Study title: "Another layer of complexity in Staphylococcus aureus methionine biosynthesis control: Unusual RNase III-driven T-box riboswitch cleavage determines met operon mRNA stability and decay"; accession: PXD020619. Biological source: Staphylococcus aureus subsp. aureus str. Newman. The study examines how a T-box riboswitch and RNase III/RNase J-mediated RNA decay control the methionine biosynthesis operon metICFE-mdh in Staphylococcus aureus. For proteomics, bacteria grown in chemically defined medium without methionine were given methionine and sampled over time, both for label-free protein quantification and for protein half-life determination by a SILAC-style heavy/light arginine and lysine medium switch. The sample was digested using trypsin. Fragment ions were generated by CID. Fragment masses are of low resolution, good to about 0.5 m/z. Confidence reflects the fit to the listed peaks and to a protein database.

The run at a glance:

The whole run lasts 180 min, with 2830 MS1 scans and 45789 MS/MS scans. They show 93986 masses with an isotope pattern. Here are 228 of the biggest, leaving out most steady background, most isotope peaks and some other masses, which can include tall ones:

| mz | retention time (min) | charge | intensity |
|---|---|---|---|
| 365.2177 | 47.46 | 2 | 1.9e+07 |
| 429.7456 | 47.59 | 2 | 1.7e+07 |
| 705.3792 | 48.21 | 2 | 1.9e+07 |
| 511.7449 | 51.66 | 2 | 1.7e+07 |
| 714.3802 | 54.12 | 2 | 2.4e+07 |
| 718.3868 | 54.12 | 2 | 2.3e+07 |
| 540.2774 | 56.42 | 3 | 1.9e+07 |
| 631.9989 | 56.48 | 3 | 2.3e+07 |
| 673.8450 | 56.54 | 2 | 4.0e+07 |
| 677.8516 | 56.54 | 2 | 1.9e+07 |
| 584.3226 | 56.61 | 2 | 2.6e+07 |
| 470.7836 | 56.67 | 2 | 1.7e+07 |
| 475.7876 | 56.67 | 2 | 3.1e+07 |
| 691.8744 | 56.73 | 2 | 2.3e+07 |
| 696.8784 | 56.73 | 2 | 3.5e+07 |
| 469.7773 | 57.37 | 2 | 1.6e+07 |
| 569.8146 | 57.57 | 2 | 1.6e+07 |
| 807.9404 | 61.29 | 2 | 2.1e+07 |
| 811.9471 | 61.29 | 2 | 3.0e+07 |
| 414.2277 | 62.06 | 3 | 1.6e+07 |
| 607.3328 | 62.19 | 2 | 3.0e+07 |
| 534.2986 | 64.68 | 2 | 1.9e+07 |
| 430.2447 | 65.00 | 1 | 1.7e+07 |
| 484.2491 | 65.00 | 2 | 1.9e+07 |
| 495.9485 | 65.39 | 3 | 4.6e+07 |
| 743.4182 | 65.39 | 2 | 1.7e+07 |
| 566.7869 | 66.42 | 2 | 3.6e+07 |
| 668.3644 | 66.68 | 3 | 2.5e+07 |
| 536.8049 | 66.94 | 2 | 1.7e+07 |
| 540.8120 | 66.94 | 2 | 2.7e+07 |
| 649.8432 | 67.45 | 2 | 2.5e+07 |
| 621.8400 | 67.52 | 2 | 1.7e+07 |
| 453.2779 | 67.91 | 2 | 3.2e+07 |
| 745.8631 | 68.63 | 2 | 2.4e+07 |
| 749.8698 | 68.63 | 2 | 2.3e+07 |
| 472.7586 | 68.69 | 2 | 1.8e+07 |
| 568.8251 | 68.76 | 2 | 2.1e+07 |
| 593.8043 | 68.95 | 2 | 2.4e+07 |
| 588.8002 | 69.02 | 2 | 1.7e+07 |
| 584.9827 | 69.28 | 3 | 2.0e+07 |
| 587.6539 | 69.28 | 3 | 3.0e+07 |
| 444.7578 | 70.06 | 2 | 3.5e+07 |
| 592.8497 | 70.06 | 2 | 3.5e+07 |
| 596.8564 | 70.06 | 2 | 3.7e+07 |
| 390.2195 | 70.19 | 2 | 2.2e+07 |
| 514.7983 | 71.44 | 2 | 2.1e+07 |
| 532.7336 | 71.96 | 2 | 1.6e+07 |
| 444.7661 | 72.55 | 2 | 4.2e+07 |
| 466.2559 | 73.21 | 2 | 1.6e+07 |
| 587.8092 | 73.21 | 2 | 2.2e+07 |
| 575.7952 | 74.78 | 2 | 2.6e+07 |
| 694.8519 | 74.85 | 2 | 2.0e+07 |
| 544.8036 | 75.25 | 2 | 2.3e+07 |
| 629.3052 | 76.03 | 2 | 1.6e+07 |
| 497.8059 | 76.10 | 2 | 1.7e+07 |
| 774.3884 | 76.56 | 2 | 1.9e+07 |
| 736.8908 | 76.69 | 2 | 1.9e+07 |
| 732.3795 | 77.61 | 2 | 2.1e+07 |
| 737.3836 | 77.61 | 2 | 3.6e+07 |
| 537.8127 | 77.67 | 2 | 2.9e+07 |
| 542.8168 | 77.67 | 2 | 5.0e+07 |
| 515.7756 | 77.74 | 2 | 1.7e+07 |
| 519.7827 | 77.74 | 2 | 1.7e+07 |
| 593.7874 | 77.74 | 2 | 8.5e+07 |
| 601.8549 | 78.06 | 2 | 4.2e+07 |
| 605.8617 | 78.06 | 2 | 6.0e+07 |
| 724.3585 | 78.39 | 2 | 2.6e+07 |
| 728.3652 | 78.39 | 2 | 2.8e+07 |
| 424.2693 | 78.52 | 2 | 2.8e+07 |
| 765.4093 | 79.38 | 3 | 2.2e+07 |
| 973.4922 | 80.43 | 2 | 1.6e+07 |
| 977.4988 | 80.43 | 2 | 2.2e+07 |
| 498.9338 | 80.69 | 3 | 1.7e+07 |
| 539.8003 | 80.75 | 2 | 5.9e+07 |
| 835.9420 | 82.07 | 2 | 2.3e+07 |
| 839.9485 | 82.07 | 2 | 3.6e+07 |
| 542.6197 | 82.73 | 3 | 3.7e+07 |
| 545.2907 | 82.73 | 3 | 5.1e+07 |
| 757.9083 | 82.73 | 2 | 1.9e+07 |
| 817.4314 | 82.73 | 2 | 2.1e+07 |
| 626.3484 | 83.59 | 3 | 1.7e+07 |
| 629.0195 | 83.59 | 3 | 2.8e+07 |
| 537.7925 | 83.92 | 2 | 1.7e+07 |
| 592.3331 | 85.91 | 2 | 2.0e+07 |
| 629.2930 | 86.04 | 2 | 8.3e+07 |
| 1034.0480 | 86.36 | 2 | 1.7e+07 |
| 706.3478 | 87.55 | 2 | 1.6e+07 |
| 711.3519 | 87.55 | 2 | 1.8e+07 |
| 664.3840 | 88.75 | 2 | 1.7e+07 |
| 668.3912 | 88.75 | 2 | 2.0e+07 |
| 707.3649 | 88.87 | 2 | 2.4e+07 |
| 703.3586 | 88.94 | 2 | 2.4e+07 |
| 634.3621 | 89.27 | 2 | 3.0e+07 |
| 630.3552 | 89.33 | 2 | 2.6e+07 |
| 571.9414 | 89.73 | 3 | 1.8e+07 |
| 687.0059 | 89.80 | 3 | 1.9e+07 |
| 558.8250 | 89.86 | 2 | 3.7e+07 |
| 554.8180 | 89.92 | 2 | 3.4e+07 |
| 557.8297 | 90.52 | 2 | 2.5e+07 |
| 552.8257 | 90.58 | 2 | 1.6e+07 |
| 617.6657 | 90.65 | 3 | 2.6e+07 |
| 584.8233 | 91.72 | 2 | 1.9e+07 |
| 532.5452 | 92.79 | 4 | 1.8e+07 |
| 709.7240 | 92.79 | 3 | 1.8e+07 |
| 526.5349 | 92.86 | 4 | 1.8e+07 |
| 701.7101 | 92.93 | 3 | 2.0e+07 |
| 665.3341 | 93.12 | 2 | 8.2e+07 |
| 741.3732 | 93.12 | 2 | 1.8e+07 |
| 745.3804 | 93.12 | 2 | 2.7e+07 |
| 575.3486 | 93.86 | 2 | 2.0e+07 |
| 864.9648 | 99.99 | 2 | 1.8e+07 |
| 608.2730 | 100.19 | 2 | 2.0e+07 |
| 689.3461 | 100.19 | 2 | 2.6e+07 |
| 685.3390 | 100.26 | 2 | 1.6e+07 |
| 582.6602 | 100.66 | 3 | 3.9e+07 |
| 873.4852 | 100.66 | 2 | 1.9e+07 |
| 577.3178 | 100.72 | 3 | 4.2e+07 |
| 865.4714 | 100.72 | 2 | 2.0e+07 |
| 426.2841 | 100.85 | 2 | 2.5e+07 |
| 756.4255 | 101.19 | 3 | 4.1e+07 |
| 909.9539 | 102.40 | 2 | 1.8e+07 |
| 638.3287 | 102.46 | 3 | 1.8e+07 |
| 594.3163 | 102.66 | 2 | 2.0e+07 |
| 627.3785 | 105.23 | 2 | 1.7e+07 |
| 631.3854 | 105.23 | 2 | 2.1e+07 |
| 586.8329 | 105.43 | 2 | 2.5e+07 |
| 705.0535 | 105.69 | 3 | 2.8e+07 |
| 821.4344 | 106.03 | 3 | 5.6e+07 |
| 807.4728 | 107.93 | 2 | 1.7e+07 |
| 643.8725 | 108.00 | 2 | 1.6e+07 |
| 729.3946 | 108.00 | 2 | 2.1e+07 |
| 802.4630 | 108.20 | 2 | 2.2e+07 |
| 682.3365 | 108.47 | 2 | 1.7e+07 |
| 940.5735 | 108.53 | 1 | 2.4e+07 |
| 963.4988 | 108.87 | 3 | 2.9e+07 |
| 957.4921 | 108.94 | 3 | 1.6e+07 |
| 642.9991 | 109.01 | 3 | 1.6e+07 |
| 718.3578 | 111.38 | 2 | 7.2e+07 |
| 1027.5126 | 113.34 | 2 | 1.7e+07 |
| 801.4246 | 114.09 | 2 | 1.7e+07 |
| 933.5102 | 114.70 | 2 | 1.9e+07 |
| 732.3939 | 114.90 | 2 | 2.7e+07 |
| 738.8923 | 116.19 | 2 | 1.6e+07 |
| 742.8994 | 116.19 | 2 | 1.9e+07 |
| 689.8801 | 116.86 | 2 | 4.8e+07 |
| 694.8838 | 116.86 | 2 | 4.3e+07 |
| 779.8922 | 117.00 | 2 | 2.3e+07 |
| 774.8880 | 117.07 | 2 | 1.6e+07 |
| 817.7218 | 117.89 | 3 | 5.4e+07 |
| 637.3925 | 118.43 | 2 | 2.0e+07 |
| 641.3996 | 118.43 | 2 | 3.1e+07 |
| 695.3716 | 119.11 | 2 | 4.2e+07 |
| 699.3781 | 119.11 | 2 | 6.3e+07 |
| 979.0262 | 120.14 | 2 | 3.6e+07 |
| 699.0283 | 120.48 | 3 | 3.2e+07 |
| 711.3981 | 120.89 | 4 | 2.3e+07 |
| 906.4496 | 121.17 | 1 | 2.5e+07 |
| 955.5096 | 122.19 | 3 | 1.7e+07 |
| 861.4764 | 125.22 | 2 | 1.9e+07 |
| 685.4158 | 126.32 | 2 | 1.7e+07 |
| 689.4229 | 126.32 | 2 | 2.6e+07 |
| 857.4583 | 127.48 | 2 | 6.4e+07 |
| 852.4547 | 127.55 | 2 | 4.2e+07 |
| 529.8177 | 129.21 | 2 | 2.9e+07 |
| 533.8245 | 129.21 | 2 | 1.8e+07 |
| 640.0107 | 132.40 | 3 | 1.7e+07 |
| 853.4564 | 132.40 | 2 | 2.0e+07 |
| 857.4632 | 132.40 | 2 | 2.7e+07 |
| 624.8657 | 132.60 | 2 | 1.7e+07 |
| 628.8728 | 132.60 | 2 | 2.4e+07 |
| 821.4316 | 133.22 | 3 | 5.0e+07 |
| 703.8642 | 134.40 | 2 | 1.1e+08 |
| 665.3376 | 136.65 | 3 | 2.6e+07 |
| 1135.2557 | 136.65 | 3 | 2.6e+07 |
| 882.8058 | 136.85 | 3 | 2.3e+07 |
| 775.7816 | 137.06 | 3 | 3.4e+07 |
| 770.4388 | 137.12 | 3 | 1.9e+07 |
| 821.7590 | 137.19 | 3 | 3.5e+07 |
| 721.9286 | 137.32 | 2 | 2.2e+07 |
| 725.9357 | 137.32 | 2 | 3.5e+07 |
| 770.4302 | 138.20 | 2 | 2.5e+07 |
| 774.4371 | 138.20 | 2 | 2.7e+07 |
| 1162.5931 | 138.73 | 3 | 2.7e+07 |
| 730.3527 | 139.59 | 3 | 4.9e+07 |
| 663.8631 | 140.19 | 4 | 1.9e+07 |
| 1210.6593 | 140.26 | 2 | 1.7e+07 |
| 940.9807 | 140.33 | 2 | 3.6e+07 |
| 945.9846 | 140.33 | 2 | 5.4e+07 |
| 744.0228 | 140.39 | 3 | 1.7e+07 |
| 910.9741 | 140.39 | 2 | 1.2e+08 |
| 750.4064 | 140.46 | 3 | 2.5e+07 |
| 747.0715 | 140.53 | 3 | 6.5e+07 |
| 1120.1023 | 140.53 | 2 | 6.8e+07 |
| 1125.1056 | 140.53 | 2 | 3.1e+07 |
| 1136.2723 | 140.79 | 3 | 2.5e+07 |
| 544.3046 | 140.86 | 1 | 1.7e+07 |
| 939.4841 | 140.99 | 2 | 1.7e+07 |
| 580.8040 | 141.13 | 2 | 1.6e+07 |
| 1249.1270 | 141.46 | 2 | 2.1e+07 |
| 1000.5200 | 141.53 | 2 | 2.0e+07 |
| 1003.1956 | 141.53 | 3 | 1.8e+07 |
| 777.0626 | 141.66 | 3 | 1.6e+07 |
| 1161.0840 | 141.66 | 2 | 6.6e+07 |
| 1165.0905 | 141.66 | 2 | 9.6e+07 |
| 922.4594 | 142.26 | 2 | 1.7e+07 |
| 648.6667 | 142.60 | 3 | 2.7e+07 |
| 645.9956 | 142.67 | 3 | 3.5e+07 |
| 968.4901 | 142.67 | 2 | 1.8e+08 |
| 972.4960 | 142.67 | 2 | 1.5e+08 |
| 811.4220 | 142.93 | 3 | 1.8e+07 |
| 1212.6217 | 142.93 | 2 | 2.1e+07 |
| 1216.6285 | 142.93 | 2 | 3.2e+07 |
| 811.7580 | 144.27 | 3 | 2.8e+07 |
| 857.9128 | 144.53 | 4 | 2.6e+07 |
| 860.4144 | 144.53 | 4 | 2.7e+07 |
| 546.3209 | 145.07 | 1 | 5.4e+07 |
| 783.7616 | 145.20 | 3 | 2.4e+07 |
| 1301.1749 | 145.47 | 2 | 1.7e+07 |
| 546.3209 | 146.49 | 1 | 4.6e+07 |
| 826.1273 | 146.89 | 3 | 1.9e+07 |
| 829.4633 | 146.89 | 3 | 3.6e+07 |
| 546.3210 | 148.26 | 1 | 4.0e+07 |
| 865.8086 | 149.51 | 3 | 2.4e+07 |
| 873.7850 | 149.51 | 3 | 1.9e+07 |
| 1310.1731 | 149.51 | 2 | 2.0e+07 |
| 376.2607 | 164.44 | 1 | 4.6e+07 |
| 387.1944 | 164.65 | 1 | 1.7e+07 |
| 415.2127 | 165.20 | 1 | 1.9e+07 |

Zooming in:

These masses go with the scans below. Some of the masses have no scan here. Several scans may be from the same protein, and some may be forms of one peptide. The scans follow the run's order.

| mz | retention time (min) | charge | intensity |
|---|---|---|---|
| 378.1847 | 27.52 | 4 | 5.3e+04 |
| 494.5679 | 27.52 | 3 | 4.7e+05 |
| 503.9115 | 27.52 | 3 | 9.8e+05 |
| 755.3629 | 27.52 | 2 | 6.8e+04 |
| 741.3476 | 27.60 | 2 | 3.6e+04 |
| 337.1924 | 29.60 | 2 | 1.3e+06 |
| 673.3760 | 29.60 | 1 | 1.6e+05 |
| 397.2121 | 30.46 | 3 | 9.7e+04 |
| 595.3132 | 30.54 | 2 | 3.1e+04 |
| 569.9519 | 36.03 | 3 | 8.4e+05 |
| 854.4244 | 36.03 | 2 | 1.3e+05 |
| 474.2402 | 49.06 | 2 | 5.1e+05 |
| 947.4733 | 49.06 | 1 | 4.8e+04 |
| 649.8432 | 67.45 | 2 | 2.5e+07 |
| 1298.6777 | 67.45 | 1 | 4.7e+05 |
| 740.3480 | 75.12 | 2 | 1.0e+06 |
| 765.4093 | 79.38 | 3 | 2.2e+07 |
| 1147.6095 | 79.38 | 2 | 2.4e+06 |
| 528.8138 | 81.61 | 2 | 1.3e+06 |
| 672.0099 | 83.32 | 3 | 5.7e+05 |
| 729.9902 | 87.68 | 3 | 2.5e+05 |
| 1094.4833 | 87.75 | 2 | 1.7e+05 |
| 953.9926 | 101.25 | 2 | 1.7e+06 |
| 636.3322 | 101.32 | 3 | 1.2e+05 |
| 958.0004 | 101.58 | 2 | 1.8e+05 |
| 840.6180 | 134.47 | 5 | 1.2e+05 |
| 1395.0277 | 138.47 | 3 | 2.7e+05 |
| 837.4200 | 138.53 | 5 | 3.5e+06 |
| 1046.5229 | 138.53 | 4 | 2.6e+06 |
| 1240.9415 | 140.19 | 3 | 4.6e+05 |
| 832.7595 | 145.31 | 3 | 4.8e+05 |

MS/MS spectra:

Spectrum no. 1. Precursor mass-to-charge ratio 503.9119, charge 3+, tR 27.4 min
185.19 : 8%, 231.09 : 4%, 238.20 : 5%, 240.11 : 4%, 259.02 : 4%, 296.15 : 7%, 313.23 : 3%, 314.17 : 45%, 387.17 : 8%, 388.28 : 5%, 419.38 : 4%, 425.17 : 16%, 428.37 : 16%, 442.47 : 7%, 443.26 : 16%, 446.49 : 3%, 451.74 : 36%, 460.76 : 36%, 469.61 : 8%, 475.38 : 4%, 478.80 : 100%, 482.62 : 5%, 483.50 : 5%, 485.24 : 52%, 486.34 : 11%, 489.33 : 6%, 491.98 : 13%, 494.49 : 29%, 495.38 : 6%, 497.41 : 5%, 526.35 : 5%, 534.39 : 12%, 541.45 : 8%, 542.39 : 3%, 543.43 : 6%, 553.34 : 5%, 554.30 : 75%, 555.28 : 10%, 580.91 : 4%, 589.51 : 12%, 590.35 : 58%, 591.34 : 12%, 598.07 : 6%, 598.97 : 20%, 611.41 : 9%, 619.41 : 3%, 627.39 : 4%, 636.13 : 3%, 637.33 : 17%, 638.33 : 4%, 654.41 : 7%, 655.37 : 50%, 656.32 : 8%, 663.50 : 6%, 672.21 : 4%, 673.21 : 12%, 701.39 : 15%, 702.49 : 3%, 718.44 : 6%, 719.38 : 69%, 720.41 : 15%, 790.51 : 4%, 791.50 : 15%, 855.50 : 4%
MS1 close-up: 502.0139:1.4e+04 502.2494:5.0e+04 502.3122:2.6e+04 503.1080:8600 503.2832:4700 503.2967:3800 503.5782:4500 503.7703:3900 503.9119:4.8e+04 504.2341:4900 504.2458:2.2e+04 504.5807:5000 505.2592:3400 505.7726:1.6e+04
Top hit: R[+10.0083]EEETK[+8.0142]EFEER[+10.0083]
Probability: 99%
Other candidates: n/a
From: Small ribosomal subunit protein uS5 (rpsE, P66578)
Explained peaks:
  185.19 y1
  314.17 y2
  387.17 b6-H2O++
  425.17 b3
  428.37 y6++
  443.26 y3
  451.74 b7-H2O++
  460.76 b7++
  478.80 y7++
  534.39 b8++ or y8-H2O++
  543.43 y8++
  554.30 b4
  555.28 b4 isotope
  590.35 y4
  591.34 y4 isotope
  598.97 b9++ or y9-H2O++
  637.33 b5-H2O
  655.37 b5
  656.32 b5 isotope
  701.39 y5-H2O
  702.49 y5-H2O isotope
  719.38 y5
  720.41 y5 isotope
  791.50 b6
  855.50 y6

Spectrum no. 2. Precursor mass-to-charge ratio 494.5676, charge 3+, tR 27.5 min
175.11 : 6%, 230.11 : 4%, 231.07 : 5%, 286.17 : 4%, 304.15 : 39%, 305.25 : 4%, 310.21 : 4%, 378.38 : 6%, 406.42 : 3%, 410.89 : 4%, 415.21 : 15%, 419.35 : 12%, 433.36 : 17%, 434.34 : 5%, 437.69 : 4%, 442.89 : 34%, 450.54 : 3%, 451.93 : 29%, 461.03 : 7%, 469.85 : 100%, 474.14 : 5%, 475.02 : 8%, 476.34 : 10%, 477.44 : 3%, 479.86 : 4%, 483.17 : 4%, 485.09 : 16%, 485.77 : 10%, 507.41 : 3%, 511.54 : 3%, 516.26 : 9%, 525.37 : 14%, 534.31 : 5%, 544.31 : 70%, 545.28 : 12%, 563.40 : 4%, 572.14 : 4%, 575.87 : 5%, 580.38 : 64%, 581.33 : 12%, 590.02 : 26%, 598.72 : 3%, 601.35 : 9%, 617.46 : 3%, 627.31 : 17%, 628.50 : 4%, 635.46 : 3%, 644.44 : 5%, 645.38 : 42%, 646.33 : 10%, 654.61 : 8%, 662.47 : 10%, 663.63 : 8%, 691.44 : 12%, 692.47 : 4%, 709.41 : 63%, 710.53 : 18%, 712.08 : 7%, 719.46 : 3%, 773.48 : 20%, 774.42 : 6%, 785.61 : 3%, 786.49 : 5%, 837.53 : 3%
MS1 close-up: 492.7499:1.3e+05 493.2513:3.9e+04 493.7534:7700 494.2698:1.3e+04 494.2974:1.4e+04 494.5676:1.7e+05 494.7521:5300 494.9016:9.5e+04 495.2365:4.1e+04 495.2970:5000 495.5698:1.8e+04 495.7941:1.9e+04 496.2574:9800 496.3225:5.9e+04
Top hit: REEETKEFEER
Probability: 99%
Other candidates: n/a
From: Small ribosomal subunit protein uS5 (rpsE, P66578)
Explained peaks:
  175.11 y1
  304.15 y2
  415.21 b3
  419.35 y6++
  433.36 y3
  434.34 y3 isotope
  442.89 y10+++ or b7-H2O++
  451.93 b7++
  469.85 y7++
  516.26 b8-H2O++ or a4
  525.37 b8++ or y8-H2O++
  534.31 y8++
  544.31 b4
  545.28 b4 isotope
  580.38 y4
  581.33 y4 isotope
  590.02 b9++ or y9-H2O++
  645.38 b5
  646.33 b5 isotope
  654.61 b10++ or y10-H2O++
  691.44 y5-H2O
  692.47 y5-H2O isotope
  709.41 y5
  710.53 y5 isotope
  773.48 b6
  774.42 b6 isotope
  837.53 y6

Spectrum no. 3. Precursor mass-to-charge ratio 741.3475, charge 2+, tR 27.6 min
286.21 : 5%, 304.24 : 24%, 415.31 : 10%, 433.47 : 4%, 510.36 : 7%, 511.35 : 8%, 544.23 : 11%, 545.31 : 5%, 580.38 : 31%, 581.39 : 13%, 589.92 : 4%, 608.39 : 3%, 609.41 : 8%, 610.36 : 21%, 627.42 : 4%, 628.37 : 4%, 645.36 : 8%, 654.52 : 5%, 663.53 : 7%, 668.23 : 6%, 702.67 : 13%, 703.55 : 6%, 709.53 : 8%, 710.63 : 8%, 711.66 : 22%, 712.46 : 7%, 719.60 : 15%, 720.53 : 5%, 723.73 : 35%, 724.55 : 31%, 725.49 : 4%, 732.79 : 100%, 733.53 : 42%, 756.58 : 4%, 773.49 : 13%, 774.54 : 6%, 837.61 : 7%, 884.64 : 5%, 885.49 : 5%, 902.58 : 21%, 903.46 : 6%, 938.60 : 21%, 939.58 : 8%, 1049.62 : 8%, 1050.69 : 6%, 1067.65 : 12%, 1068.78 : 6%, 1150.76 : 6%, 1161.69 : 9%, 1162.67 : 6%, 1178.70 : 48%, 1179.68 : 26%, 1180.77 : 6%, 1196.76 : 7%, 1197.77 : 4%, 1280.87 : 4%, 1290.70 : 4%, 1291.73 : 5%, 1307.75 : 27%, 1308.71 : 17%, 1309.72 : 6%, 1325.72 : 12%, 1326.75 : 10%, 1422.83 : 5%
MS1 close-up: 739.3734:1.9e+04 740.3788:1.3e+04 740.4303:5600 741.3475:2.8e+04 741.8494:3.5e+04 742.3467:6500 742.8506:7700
The same neutral mass as scan 2, at another charge and at about the same time. Shared peaks include scan 2's b4, b5, b6, y2, y3, y4, y5 and y6.
Top hit: REEETKEFEER
Probability: 99%
Other candidates: n/a
From: Small ribosomal subunit protein uS5 (rpsE, P66578)
Explained peaks:
  304.24 y2
  415.31 b3
  433.47 y3
  544.23 b4
  545.31 b4 isotope
  580.38 y4
  581.39 y4 isotope
  627.42 b5-H2O
  645.36 b5
  663.53 y10++
  709.53 y5
  732.79 prec-H2O++
  756.58 b6-NH3
  773.49 b6
  774.54 b6 isotope
  837.61 y6
  884.64 b7-H2O
  885.49 b7-NH3
  902.58 b7
  903.46 b7 isotope
  938.60 y7
  939.58 y7 isotope
  1049.62 b8
  1067.65 y8
  1068.78 y8 isotope
  1150.76 a9
  1161.69 b9-NH3
  1162.67 b9-NH3 isotope
  1178.70 b9
  1196.76 y9
  1197.77 y9 isotope
  1290.70 b10-NH3
  1307.75 b10
  1325.72 y10
  1326.75 y10 isotope

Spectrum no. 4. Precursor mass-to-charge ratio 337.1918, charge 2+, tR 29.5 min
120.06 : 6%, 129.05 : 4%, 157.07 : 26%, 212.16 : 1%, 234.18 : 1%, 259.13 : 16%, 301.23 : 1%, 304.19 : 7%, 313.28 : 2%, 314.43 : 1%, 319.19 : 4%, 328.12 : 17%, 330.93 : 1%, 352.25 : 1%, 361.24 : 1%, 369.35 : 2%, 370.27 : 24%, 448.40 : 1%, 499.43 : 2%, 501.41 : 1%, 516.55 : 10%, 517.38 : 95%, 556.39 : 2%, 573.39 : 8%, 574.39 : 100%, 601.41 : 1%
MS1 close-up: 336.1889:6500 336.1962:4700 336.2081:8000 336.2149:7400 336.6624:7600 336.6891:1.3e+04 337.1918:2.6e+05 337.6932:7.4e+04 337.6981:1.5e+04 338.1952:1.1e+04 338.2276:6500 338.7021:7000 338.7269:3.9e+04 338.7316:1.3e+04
Top hit: VGFGTGK[+8.0142]
Probability: 99%
Other candidates: n/a
From: Small ribosomal subunit protein uS5 (rpsE, P66578)
Explained peaks:
  120.06 immonium F
  129.05 a2
  157.07 b2
  212.16 y2
  259.13 y5++
  304.19 b3
  313.28 y3
  328.12 prec-H2O++
  361.24 b4
  370.27 y4
  499.43 y5-H2O
  517.38 y5
  574.39 y6

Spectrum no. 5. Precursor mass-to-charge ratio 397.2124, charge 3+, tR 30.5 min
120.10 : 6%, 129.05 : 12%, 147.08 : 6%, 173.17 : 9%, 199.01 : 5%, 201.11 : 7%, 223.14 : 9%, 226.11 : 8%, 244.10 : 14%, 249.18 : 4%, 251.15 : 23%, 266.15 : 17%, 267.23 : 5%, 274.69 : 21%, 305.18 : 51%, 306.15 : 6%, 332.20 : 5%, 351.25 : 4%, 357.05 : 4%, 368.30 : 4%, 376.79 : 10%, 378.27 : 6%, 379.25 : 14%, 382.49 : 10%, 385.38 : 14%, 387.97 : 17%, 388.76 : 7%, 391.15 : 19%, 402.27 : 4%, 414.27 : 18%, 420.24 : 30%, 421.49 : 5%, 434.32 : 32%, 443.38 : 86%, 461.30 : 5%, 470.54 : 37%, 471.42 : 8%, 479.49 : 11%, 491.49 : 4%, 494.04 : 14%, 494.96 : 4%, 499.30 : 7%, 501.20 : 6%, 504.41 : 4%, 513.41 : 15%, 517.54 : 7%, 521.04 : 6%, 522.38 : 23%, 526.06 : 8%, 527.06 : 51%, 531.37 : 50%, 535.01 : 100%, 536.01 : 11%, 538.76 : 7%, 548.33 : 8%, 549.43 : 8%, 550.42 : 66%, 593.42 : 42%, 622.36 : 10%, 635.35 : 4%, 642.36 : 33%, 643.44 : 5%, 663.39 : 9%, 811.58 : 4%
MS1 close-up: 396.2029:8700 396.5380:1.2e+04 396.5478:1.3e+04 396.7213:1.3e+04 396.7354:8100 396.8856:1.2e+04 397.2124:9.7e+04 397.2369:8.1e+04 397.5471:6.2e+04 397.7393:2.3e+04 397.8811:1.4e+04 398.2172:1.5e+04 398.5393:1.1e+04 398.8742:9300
Top hit: HLYLDKDTGK
Probability: 99%
Other candidates: n/a
From: Beta-ketoacyl-[acyl-carrier-protein] synthase III (fabH, A6QFJ3)
Explained peaks:
  129.05 y1-H2O
  147.08 y1
  223.14 a2
  251.15 b2
  274.69 y5++
  305.18 y3
  332.20 y6++
  376.79 b6-H2O++
  402.27 y4-H2O
  414.27 b3
  420.24 y4
  434.32 b7-H2O++
  443.38 b7++
  461.30 y8-H2O++
  470.54 y8++
  494.04 b8++
  499.30 a4
  513.41 b9-H2O++
  522.38 b9++
  527.06 y9++
  548.33 y5
  642.36 b5
  643.44 b5 isotope
  663.39 y6

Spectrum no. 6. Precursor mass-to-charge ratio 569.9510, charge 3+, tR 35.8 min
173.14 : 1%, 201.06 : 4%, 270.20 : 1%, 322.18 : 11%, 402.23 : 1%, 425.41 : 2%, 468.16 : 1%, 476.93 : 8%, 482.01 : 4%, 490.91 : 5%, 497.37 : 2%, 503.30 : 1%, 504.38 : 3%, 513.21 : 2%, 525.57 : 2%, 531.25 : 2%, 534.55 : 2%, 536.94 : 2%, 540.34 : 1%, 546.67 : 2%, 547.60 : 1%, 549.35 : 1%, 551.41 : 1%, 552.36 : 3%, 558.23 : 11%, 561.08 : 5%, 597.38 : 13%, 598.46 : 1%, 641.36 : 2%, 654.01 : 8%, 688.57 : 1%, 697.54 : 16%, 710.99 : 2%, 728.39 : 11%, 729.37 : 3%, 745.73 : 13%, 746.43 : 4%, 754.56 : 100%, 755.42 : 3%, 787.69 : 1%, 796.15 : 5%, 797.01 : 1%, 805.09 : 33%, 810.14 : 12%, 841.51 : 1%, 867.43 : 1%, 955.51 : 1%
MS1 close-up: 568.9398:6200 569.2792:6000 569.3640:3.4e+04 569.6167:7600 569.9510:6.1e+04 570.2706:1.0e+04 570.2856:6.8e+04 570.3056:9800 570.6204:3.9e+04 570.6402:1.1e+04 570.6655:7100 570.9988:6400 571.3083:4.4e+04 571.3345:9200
Top hit: VTNSITHNISQNEDK[+8.0142]
Probability: 99%
Other candidates: n/a
From: UPF0478 protein SAV1739 (SAV1739, Q99TC5)
Explained peaks:
  201.06 b2
  482.01 b9-H2O++
  490.91 b9++
  513.21 y4
  546.67 y9++
  597.38 y10++
  641.36 y5
  654.01 y11++
  697.54 y12++
  728.39 y6
  729.37 y6 isotope
  745.73 y13-H2O++ or y13-NH3++
  754.56 y13++
  805.09 y14++

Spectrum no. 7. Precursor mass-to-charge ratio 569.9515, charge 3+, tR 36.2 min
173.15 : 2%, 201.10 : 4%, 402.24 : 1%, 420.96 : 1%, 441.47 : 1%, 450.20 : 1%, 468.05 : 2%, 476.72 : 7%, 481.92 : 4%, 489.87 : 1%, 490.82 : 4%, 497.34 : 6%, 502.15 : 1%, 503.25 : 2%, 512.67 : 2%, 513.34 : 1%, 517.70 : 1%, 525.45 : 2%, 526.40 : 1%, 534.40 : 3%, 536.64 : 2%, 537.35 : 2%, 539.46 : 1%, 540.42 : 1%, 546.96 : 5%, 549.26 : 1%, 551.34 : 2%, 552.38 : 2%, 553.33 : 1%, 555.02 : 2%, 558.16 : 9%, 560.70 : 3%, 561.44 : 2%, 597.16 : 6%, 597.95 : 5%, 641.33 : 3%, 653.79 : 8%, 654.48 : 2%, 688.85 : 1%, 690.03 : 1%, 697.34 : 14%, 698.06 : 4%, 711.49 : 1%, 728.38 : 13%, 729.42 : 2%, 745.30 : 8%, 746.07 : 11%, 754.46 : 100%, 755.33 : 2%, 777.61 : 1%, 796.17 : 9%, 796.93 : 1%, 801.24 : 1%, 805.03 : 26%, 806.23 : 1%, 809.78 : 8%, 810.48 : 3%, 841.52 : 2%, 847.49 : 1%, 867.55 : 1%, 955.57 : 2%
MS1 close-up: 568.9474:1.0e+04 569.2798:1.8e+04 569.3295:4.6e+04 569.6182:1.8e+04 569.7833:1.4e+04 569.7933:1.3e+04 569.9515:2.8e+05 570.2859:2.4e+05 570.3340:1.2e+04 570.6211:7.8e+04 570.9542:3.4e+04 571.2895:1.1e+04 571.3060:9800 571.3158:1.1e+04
Same precursor as scan 6 and at about the same time. Recurring here: scan 6's b9++, y5, y6, y9++, y11++, y12++, y13++ and y14++.
Top hit: VTNSITHNISQNEDK[+8.0142]
Probability: 99%
Other candidates: n/a
From: UPF0478 protein SAV1739 (SAV1739, Q99TC5)
Explained peaks:
  201.10 b2
  481.92 b9-H2O++
  490.82 b9++
  534.40 b10++
  546.96 y9++
  641.33 y5
  653.79 y11++
  697.34 y12++
  728.38 y6
  729.42 y6 isotope
  745.30 y13-H2O++
  754.46 y13++
  796.17 y14-H2O++
  805.03 y14++

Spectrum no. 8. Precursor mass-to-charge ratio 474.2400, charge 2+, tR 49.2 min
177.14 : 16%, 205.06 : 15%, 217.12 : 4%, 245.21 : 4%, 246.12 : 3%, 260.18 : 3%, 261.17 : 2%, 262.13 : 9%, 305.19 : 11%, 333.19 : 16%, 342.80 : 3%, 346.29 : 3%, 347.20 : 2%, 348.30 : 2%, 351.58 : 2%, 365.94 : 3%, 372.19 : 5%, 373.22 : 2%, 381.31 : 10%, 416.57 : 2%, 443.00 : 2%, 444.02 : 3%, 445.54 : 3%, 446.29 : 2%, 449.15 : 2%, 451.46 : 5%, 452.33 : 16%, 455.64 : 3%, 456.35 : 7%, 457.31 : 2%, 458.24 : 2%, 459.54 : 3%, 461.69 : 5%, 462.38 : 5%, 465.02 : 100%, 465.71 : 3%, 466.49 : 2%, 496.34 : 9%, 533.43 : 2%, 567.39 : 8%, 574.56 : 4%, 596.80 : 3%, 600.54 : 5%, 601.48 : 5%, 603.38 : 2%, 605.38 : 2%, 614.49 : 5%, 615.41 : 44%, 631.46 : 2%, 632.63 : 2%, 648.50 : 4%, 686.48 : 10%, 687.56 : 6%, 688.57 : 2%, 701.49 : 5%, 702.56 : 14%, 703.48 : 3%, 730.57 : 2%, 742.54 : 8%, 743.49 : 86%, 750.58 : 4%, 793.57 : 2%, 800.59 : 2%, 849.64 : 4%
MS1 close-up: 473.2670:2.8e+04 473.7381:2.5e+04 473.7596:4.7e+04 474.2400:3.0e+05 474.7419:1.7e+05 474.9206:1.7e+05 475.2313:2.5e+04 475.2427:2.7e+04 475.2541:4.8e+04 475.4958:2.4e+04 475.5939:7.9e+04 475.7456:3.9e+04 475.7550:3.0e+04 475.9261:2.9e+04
Top hit: GFGAYAPEK[+8.0142]
Probability: 99%
Other candidates: n/a
From: Beta-ketoacyl-[acyl-carrier-protein] synthase III (fabH, A6QFJ3)
Explained peaks:
  177.14 a2
  205.06 b2
  262.13 b3
  305.19 a4
  333.19 b4
  381.31 y3
  452.33 y4
  465.02 prec-H2O++
  496.34 b5
  567.39 b6
  615.41 y5
  686.48 y6
  743.49 y7
  793.57 b8

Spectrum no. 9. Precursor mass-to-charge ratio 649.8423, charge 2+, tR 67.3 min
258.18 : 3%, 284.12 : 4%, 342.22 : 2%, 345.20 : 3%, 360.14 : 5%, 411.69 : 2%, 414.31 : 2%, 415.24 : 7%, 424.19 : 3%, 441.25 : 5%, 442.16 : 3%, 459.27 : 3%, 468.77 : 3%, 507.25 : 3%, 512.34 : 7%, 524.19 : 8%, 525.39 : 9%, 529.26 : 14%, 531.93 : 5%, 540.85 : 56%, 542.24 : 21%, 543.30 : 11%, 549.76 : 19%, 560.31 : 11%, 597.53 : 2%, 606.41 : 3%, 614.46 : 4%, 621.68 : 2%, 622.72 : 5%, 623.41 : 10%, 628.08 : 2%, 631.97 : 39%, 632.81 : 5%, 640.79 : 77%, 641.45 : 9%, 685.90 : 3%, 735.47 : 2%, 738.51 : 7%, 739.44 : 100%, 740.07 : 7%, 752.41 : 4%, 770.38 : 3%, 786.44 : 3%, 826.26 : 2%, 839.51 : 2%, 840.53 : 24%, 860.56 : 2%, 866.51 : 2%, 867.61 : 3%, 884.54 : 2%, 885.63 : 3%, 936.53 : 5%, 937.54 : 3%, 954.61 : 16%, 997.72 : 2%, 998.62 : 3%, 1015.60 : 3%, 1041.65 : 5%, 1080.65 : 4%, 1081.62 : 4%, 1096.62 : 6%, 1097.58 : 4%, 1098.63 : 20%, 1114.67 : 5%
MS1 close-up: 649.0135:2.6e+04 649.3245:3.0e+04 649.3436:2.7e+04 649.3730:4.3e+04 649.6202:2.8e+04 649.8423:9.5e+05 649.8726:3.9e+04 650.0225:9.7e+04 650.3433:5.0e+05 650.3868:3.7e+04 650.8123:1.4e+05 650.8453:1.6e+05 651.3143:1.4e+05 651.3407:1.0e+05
Top hit: SLGSNTPINMVR[+10.0083]
Probability: 99%
Other candidates: n/a
From: Small ribosomal subunit protein uS5 (rpsE, P66578)
Explained peaks:
  258.18 b3
  284.12 y2
  345.20 b4
  415.24 y3
  441.25 b5-H2O
  459.27 b5
  529.26 y4
  540.85 y10-H2O++
  542.24 b6-H2O
  549.76 y10++
  560.31 b6
  606.41 y11++
  640.79 prec-H2O++
  739.44 y6
  752.41 b8-H2O
  770.38 b8
  840.53 y7
  866.51 b9-H2O
  884.54 b9
  936.53 y8-H2O
  954.61 y8
  1015.60 b10
  1041.65 y9
  1080.65 y10-H2O
  1081.62 y10-NH3
  1096.62 b11-H2O
  1098.63 y10
  1114.67 b11

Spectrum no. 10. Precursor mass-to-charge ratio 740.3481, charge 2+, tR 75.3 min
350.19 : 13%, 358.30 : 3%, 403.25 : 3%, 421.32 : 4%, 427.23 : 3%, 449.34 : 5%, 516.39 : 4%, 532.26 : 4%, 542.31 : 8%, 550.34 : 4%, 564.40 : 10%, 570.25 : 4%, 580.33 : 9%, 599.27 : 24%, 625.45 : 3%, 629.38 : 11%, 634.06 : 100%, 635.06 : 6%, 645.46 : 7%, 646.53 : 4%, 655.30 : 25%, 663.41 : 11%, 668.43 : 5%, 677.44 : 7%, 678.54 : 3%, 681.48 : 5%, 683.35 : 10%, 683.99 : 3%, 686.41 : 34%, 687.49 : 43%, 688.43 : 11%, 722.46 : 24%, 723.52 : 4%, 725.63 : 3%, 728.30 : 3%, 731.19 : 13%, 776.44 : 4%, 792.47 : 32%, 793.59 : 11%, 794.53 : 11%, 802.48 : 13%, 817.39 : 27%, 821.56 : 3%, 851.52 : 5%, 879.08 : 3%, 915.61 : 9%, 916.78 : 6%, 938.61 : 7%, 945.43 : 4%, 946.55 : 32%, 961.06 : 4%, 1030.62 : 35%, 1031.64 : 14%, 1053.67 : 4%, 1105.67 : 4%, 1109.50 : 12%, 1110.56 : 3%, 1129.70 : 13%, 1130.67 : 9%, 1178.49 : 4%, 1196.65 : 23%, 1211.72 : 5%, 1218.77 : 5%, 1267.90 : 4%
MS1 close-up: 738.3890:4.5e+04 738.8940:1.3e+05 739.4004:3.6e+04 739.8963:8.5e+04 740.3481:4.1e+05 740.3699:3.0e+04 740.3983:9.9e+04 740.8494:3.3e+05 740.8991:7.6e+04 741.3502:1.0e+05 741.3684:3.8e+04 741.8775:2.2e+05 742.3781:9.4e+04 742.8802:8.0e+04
Top hit: GIISYEMGSDGTGGK[+8.0142]
Probability: 99%
Other candidates: n/a
From: Beta-ketoacyl-[acyl-carrier-protein] synthase III (fabH, A6QFJ3)
Explained peaks:
  427.23 y5
  516.39 b5-H2O
  542.31 y6
  629.38 y7
  645.46 b6-H2O
  655.30 y13++
  663.41 b6
  668.43 y8-H2O
  686.41 y8
  731.19 prec-H2O++
  776.44 b7-H2O
  817.39 y9
  851.52 b8
  938.61 b9
  946.55 y10
  1053.67 b10
  1109.50 y11
  1110.56 b11
  1178.49 y12-H2O
  1196.65 y12
  1211.72 b12

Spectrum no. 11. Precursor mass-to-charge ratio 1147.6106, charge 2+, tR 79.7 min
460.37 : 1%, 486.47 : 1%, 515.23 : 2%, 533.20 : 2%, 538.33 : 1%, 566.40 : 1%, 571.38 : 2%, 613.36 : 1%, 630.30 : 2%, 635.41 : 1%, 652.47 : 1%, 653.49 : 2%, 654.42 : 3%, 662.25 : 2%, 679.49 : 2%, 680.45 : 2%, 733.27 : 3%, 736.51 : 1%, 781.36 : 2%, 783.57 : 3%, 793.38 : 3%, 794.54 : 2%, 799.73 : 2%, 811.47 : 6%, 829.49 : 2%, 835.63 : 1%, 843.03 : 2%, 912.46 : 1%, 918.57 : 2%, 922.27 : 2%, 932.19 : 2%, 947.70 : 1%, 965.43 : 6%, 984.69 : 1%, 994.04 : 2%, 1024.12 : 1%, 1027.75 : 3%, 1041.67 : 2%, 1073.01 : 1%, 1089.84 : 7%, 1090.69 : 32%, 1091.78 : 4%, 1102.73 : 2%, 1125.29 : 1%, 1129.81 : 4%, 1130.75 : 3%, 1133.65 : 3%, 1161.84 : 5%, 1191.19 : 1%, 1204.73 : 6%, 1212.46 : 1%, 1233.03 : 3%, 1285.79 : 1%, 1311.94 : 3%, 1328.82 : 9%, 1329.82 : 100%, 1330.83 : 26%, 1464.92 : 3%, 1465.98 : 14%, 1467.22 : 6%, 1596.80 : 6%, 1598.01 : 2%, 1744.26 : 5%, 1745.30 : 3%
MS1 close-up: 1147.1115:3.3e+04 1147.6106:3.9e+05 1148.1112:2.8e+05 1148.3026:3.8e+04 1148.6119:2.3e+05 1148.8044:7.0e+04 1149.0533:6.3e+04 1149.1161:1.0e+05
Top hit: YGSGSVFMK[+8.0142]PAAPGTGVIAGGPVR[+10.0083]
Probability: 99%
Other candidates: n/a
From: Small ribosomal subunit protein uS5 (rpsE, P66578)
Explained peaks:
  533.20 b6-H2O
  680.45 b7-H2O
  811.47 b8-H2O
  829.49 b8
  965.43 b9
  1090.69 y12
  1091.78 y12 isotope
  1133.65 b11
  1161.84 y13
  1204.73 b12
  1311.94 y15-H2O
  1329.82 y15
  1330.83 y15 isotope
  1465.98 y16
  1596.80 y17
  1744.26 y18
  1745.30 y18 isotope

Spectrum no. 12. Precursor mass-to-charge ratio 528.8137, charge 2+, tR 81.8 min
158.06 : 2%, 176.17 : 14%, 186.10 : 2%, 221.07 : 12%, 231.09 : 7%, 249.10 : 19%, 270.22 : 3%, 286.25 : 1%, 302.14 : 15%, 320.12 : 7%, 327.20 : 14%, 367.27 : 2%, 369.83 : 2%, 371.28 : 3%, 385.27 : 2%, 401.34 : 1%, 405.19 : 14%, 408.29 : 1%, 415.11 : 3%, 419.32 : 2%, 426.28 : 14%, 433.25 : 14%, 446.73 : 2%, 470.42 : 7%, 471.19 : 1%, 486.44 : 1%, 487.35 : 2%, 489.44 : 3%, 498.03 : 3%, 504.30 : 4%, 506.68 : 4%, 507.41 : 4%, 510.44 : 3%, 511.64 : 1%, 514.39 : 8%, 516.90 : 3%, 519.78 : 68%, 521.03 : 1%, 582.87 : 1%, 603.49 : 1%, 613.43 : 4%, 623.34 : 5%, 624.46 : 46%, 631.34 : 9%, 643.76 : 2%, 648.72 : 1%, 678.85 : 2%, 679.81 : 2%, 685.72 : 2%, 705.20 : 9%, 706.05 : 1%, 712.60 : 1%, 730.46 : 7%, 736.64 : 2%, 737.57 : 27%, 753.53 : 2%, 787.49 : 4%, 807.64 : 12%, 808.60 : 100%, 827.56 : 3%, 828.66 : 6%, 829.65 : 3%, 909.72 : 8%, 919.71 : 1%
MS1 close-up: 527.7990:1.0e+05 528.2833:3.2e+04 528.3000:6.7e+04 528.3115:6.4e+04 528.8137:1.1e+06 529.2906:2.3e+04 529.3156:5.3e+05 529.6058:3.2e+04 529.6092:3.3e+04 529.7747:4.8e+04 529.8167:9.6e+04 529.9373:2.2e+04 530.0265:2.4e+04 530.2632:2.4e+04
Top hit: FTALVVVGDK[+8.0142]
Probability: 99%
Other candidates: n/a
From: Small ribosomal subunit protein uS5 (rpsE, P66578)
Explained peaks:
  221.07 a2
  231.09 b2-H2O
  249.10 b2
  270.22 y2
  302.14 b3-H2O
  320.12 b3
  327.20 y3
  405.19 a4 or y8++
  415.11 b4-H2O
  426.28 y4
  433.25 b4
  504.30 a5
  507.41 y5-H2O
  514.39 b5-H2O
  519.78 prec-H2O++
  613.43 b6-H2O
  624.46 y6
  631.34 b6
  730.46 b7
  737.57 y7
  787.49 b8
  808.60 y8
  909.72 y9

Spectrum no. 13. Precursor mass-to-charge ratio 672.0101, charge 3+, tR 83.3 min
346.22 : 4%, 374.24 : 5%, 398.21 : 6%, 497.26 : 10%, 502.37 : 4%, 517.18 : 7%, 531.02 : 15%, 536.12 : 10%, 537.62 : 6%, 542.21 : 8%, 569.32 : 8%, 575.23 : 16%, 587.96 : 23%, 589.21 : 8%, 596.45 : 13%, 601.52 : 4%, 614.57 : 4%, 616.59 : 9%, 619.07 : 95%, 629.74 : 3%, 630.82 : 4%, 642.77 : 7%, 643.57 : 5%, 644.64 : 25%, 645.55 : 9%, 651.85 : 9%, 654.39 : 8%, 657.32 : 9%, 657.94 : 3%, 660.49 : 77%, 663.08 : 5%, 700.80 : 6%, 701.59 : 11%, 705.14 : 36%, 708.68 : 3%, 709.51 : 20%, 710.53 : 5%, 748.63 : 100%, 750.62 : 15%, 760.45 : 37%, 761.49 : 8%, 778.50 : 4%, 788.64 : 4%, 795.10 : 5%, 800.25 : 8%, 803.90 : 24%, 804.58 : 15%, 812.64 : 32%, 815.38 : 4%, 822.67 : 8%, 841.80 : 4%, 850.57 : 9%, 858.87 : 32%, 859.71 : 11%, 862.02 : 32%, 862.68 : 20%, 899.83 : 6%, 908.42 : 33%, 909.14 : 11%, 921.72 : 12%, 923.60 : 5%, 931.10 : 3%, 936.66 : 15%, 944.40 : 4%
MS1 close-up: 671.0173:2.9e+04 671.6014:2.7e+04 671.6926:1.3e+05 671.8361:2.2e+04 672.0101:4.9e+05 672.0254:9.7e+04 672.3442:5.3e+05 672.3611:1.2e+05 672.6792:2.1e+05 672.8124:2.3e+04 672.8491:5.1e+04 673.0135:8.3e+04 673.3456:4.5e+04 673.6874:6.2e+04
Top hit: QYVQSGDYHNILVVGADK[+8.0142]
Probability: 99%
Other candidates: n/a
From: Beta-ketoacyl-[acyl-carrier-protein] synthase III (fabH, A6QFJ3)
Explained peaks:
  374.24 b3-NH3
  398.21 y4
  497.26 y5
  531.02 b9-H2O++
  537.62 y10++
  575.23 y16+++
  587.96 b10-H2O++
  596.45 y6
  619.07 y11++
  705.14 y13++
  709.51 y7
  710.53 y7 isotope
  748.63 y14++
  750.62 b13-H2O++
  760.45 b7-H2O
  761.49 b7-H2O isotope
  778.50 b7
  804.58 y8-H2O
  812.64 y15++
  822.67 y8
  862.02 y16++
  921.72 b17-H2O++
  936.66 y9

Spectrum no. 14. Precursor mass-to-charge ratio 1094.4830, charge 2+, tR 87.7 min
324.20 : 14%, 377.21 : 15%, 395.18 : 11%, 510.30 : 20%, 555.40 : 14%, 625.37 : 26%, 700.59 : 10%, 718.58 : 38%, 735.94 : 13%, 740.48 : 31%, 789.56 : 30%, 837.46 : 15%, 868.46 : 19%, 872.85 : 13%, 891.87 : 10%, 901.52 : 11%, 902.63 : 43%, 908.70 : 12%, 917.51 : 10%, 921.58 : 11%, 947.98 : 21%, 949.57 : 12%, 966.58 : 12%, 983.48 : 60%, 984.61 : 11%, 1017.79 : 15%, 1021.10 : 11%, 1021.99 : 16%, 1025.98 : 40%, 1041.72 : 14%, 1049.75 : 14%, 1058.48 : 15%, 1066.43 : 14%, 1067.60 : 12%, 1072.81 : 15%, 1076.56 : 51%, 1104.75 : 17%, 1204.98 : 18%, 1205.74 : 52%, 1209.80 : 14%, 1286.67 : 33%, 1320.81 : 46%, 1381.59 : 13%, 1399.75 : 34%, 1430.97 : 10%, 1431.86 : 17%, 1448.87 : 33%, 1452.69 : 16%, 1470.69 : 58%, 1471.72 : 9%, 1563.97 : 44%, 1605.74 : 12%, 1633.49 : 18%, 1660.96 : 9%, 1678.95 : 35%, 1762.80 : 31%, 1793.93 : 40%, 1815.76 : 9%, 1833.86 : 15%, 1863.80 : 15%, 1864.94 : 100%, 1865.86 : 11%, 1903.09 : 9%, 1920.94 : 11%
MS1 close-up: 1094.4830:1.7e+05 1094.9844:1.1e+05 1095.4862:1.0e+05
Top hit: HWADDDQDTSDLAYEASLK[+8.0142]
Probability: 99%
Other candidates: n/a
From: Beta-ketoacyl-[acyl-carrier-protein] synthase III (fabH, A6QFJ3)
Explained peaks:
  324.20 b2
  377.21 b3-H2O
  395.18 b3
  510.30 b4
  555.40 y5
  625.37 b5
  700.59 b12++ or y6-H2O
  718.58 y6
  735.94 b13++
  740.48 b6
  789.56 y7
  868.46 b7
  902.63 y8
  917.51 b16++
  966.58 b8-NH3
  983.48 b8
  984.61 b8 isotope
  1017.79 y9 or b18++
  1025.98 y18++
  1066.43 b9-H2O
  1104.75 y10
  1205.74 y11
  1286.67 b11
  1320.81 y12
  1381.59 b12-H2O
  1399.75 b12
  1431.86 y13-NH3
  1448.87 y13
  1452.69 b13-H2O
  1470.69 b13
  1471.72 b13 isotope
  1563.97 y14
  1605.74 a14
  1660.96 y15-H2O
  1678.95 y15
  1762.80 b15
  1793.93 y16
  1815.76 b16-H2O
  1833.86 b16
  1864.94 y17
  1865.86 y17 isotope
  1920.94 b17

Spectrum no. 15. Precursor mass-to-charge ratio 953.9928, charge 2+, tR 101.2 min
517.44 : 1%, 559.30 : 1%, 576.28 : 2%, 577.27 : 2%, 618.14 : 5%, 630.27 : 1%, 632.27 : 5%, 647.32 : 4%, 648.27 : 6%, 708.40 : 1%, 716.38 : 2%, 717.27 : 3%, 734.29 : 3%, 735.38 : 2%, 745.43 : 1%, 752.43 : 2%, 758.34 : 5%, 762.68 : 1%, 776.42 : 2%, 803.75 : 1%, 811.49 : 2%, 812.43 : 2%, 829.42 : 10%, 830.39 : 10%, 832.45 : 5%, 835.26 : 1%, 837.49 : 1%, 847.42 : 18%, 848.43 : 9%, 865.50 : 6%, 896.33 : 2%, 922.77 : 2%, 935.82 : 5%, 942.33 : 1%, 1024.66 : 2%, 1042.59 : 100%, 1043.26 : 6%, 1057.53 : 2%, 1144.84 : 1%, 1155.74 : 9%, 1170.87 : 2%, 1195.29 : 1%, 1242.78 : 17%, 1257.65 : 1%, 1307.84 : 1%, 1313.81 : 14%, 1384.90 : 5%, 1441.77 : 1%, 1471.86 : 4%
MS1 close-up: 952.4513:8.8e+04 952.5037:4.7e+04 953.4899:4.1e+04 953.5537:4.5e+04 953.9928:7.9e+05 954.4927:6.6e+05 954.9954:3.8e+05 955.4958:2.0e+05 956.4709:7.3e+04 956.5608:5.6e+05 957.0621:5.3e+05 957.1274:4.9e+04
Top hit: YGNTSAASIPLSIDQELK
Probability: 99%
Other candidates: n/a
From: Beta-ketoacyl-[acyl-carrier-protein] synthase III (fabH, A6QFJ3)
Explained peaks:
  577.27 b6-NH3
  632.27 y5
  647.32 b7-H2O
  648.27 b7-NH3
  734.29 b8-H2O
  832.45 y7
  847.42 b9-H2O
  865.50 b9
  1042.59 y9
  1155.74 y10
  1242.78 y11
  1313.81 y12
  1384.90 y13
  1471.86 y14

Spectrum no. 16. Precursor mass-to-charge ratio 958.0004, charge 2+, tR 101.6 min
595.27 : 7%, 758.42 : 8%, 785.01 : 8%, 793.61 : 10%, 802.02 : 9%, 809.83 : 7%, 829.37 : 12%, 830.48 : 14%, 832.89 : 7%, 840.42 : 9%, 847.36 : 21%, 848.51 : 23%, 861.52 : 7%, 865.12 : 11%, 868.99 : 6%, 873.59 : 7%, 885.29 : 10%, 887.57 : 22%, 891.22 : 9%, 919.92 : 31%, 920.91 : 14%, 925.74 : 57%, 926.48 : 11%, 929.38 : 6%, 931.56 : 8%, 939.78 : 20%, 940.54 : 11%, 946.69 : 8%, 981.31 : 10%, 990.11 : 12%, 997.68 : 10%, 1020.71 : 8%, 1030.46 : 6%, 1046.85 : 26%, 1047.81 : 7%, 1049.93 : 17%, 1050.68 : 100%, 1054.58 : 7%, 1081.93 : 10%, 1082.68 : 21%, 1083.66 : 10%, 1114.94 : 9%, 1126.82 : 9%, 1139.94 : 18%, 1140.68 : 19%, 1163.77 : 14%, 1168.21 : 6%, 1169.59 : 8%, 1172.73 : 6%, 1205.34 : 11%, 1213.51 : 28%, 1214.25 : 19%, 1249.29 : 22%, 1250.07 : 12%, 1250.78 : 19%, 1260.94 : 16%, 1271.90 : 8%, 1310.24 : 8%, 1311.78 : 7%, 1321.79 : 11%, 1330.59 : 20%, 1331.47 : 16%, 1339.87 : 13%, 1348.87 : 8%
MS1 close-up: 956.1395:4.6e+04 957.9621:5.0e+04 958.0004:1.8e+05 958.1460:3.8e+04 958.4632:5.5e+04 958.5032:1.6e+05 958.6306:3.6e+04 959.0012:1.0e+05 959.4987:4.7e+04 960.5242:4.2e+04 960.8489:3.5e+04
Relative to scan 15, the neutral mass is about 8.02 Da heavier. Shifted by that mass: scan 15's y7 to 840.42, y9 to 1050.68, y10 to 1163.77, y11 to 1250.78, y12 to 1321.79.
Top hit: YGNTSAASIPLSIDQELK[+8.0142]
Probability: 85%
Other candidates: n/a
From: Beta-ketoacyl-[acyl-carrier-protein] synthase III (fabH, A6QFJ3)
Explained peaks:
  840.42 y7
  847.36 b9-H2O
  1050.68 y9
  1163.77 y10
  1250.78 y11
  1321.79 y12

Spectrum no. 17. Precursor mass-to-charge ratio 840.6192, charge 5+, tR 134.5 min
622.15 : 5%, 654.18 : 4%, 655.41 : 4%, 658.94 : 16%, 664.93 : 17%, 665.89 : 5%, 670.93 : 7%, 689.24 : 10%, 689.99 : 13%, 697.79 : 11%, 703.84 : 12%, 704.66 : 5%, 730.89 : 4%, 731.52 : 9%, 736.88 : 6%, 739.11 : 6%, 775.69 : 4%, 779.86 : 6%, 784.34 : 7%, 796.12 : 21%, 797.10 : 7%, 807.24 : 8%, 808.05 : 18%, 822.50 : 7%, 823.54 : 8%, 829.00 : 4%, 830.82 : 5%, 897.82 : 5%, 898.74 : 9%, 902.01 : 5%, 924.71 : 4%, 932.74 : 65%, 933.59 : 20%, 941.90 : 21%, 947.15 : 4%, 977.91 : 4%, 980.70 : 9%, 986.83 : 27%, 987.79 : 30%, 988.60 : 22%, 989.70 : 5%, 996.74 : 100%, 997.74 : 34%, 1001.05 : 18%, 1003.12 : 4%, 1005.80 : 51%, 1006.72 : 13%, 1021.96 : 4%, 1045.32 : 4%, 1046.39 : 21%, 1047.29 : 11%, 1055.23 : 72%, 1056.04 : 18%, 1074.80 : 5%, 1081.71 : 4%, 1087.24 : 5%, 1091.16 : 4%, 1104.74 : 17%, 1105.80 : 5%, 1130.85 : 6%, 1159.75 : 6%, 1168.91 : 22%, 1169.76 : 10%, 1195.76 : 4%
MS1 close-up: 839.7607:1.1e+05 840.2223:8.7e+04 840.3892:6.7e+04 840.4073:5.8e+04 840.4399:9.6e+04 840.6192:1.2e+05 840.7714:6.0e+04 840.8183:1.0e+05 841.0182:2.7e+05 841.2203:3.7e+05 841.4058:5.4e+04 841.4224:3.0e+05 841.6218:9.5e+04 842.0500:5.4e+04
Top hit: VTNSITHNISQNEDKISQVVQWSNVAM[+15.9949]EIADKWQNR
Probability: 85%
Other candidates: n/a
From: UPF0478 protein SAV1739 (SAV1739, Q99TC5)
Explained peaks:
  703.84 b19+++
  731.52 y5
  796.12 y13++
  932.74 y15++
  980.70 b9
  996.74 y16++ or b18-H2O++
  1005.80 b18++
  1055.23 b19++
  1104.74 b20++
  1168.91 b21++

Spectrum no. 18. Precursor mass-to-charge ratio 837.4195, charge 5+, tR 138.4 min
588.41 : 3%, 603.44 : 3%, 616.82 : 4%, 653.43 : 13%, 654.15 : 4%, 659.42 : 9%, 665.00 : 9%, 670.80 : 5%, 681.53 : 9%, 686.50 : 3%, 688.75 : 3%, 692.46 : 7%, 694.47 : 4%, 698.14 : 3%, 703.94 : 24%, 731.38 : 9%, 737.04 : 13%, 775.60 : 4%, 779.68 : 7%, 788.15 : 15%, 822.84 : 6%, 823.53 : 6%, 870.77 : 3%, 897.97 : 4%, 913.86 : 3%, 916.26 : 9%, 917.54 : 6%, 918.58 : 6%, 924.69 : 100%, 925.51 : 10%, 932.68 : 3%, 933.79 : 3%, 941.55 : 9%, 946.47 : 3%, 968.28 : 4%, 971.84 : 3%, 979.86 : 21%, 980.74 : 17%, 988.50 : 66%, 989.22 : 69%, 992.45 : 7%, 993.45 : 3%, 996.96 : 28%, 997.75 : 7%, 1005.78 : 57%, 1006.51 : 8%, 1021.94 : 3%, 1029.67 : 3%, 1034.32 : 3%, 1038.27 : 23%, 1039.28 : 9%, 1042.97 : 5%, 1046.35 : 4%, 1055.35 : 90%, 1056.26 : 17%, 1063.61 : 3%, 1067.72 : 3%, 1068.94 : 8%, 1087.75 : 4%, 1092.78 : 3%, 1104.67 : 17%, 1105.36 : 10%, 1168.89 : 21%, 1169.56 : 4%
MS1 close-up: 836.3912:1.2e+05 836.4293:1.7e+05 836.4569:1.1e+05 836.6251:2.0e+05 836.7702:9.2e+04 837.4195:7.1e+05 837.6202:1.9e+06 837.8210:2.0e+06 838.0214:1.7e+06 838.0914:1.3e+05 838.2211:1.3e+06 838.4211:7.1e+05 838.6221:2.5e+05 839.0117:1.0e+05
Against scan 17, this peptide measures about 16.00 Da lighter. The peaks in common include that scan's b18++, b19++, b19+++, b20++, b21++ and y5. Moved by the same mass, divided by the ion's charge: scan 17's y13++ to 788.15, y15++ to 924.69.
Top hit: VTNSITHNISQNEDKISQVVQWSNVAMEIADKWQNR
Probability: 90%
Other candidates: n/a
From: UPF0478 protein SAV1739 (SAV1739, Q99TC5)
Explained peaks:
  603.44 y4
  681.53 y11++
  703.94 b19+++
  731.38 y5
  737.04 b20+++
  788.15 y13++
  917.54 y7
  924.69 y15++
  941.55 b17++ or b25+++
  988.50 y16++
  1005.78 b18++
  1038.27 y17++
  1055.35 b19++
  1104.67 b20++
  1168.89 b21++

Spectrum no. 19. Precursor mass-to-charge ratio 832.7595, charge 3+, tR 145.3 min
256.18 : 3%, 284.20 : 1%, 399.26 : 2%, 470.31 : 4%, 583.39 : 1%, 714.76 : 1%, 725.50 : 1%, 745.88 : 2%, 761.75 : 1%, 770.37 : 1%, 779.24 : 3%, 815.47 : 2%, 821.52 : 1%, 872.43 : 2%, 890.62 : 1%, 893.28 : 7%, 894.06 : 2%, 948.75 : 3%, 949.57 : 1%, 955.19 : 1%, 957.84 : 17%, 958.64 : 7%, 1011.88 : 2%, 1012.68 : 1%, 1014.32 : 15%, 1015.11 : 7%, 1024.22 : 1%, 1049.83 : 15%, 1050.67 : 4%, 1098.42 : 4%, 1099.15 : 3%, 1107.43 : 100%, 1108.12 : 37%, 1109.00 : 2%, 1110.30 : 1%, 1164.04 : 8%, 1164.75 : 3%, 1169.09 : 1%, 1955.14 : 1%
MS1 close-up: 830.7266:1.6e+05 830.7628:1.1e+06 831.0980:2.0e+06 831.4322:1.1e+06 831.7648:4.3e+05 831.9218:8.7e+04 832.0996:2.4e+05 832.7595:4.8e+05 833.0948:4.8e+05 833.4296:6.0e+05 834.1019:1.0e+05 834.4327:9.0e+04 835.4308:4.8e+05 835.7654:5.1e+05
Top hit: [+57.0215]-LIDALEDLEDVQNVFHNVDLK
Probability: 80%
Other candidates: n/a
From: Probable transcriptional regulatory protein NWMN_0638 (NWMN_0638, A6QEX8), if the peptide is right
Explained peaks:
  256.18 a2
  284.20 b2
  399.26 b3
  470.31 b4
  583.39 b5
  779.24 y13++
  893.28 y15++
  948.75 y16-H2O++
  957.84 y16++
  1014.32 y17++
  1049.83 y18++
  1107.43 y19++
  1164.04 y20++

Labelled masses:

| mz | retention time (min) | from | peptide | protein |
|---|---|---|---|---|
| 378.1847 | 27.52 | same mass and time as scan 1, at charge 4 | R[+10.0083]EEETK[+8.0142]EFEER[+10.0083] | rpsE |
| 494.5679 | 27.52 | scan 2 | REEETKEFEER | rpsE |
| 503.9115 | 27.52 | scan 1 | R[+10.0083]EEETK[+8.0142]EFEER[+10.0083] | rpsE |
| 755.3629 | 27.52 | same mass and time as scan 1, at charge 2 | R[+10.0083]EEETK[+8.0142]EFEER[+10.0083] | rpsE |
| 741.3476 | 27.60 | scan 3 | REEETKEFEER | rpsE |
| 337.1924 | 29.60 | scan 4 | VGFGTGK[+8.0142] | rpsE |
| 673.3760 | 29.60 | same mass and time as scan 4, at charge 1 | VGFGTGK[+8.0142] | rpsE |
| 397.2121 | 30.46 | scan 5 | HLYLDKDTGK | fabH |
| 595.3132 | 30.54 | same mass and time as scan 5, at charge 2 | HLYLDKDTGK | fabH |
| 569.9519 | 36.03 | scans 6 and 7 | VTNSITHNISQNEDK[+8.0142] | SAV1739 |
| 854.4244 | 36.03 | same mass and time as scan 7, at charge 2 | VTNSITHNISQNEDK[+8.0142] | SAV1739 |
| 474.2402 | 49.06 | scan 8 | GFGAYAPEK[+8.0142] | fabH |
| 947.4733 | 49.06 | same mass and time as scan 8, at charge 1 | GFGAYAPEK[+8.0142] | fabH |
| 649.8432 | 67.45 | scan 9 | SLGSNTPINMVR[+10.0083] | rpsE |
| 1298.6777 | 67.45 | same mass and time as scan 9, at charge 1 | SLGSNTPINMVR[+10.0083] | rpsE |
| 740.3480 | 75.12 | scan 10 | GIISYEMGSDGTGGK[+8.0142] | fabH |
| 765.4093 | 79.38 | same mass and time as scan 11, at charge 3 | YGSGSVFMK[+8.0142]PAAPGTGVIAGGPVR[+10.0083] | rpsE |
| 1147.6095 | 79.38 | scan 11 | YGSGSVFMK[+8.0142]PAAPGTGVIAGGPVR[+10.0083] | rpsE |
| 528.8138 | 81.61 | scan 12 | FTALVVVGDK[+8.0142] | rpsE |
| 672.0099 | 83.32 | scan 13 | QYVQSGDYHNILVVGADK[+8.0142] | fabH |
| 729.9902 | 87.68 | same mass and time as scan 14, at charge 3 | HWADDDQDTSDLAYEASLK[+8.0142] | fabH |
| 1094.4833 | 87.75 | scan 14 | HWADDDQDTSDLAYEASLK[+8.0142] | fabH |
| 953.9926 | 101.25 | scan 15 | YGNTSAASIPLSIDQELK | fabH |
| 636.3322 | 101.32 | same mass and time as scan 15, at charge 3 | YGNTSAASIPLSIDQELK | fabH |
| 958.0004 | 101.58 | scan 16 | YGNTSAASIPLSIDQELK[+8.0142] | fabH |
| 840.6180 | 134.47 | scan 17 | VTNSITHNISQNEDKISQVVQWSNVAM[+15.9949]EIADKWQNR | SAV1739 |
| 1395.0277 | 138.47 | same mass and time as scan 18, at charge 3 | VTNSITHNISQNEDKISQVVQWSNVAMEIADKWQNR | SAV1739 |
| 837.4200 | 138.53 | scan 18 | VTNSITHNISQNEDKISQVVQWSNVAMEIADKWQNR | SAV1739 |
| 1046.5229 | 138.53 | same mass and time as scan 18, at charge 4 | VTNSITHNISQNEDKISQVVQWSNVAMEIADKWQNR | SAV1739 |
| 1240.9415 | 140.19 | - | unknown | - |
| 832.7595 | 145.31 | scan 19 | [+57.0215]-LIDALEDLEDVQNVFHNVDLK (uncertain) | NWMN_0638, if the peptide is right |

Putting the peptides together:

- Scans 1, 2, 3, 4, 9, 11 and 12: 5 peptides of Small ribosomal subunit protein uS5 (rpsE, P66578). These scans cover residues 4-14, 33-42, 46-52, 89-112 and 127-138 of its 166 residues.
- Scans 5, 8, 10, 13, 14, 15 and 16: 6 peptides of Beta-ketoacyl-[acyl-carrier-protein] synthase III (fabH, A6QFJ3). These scans cover residues 7-15, 43-61, 124-141, 174-198 and 266-283 of its 313 residues.
- Scans 6, 7, 17 and 18: 2 peptides of UPF0478 protein SAV1739 (SAV1739, Q99TC5). These scans cover residues 100-135 of its 163 residues.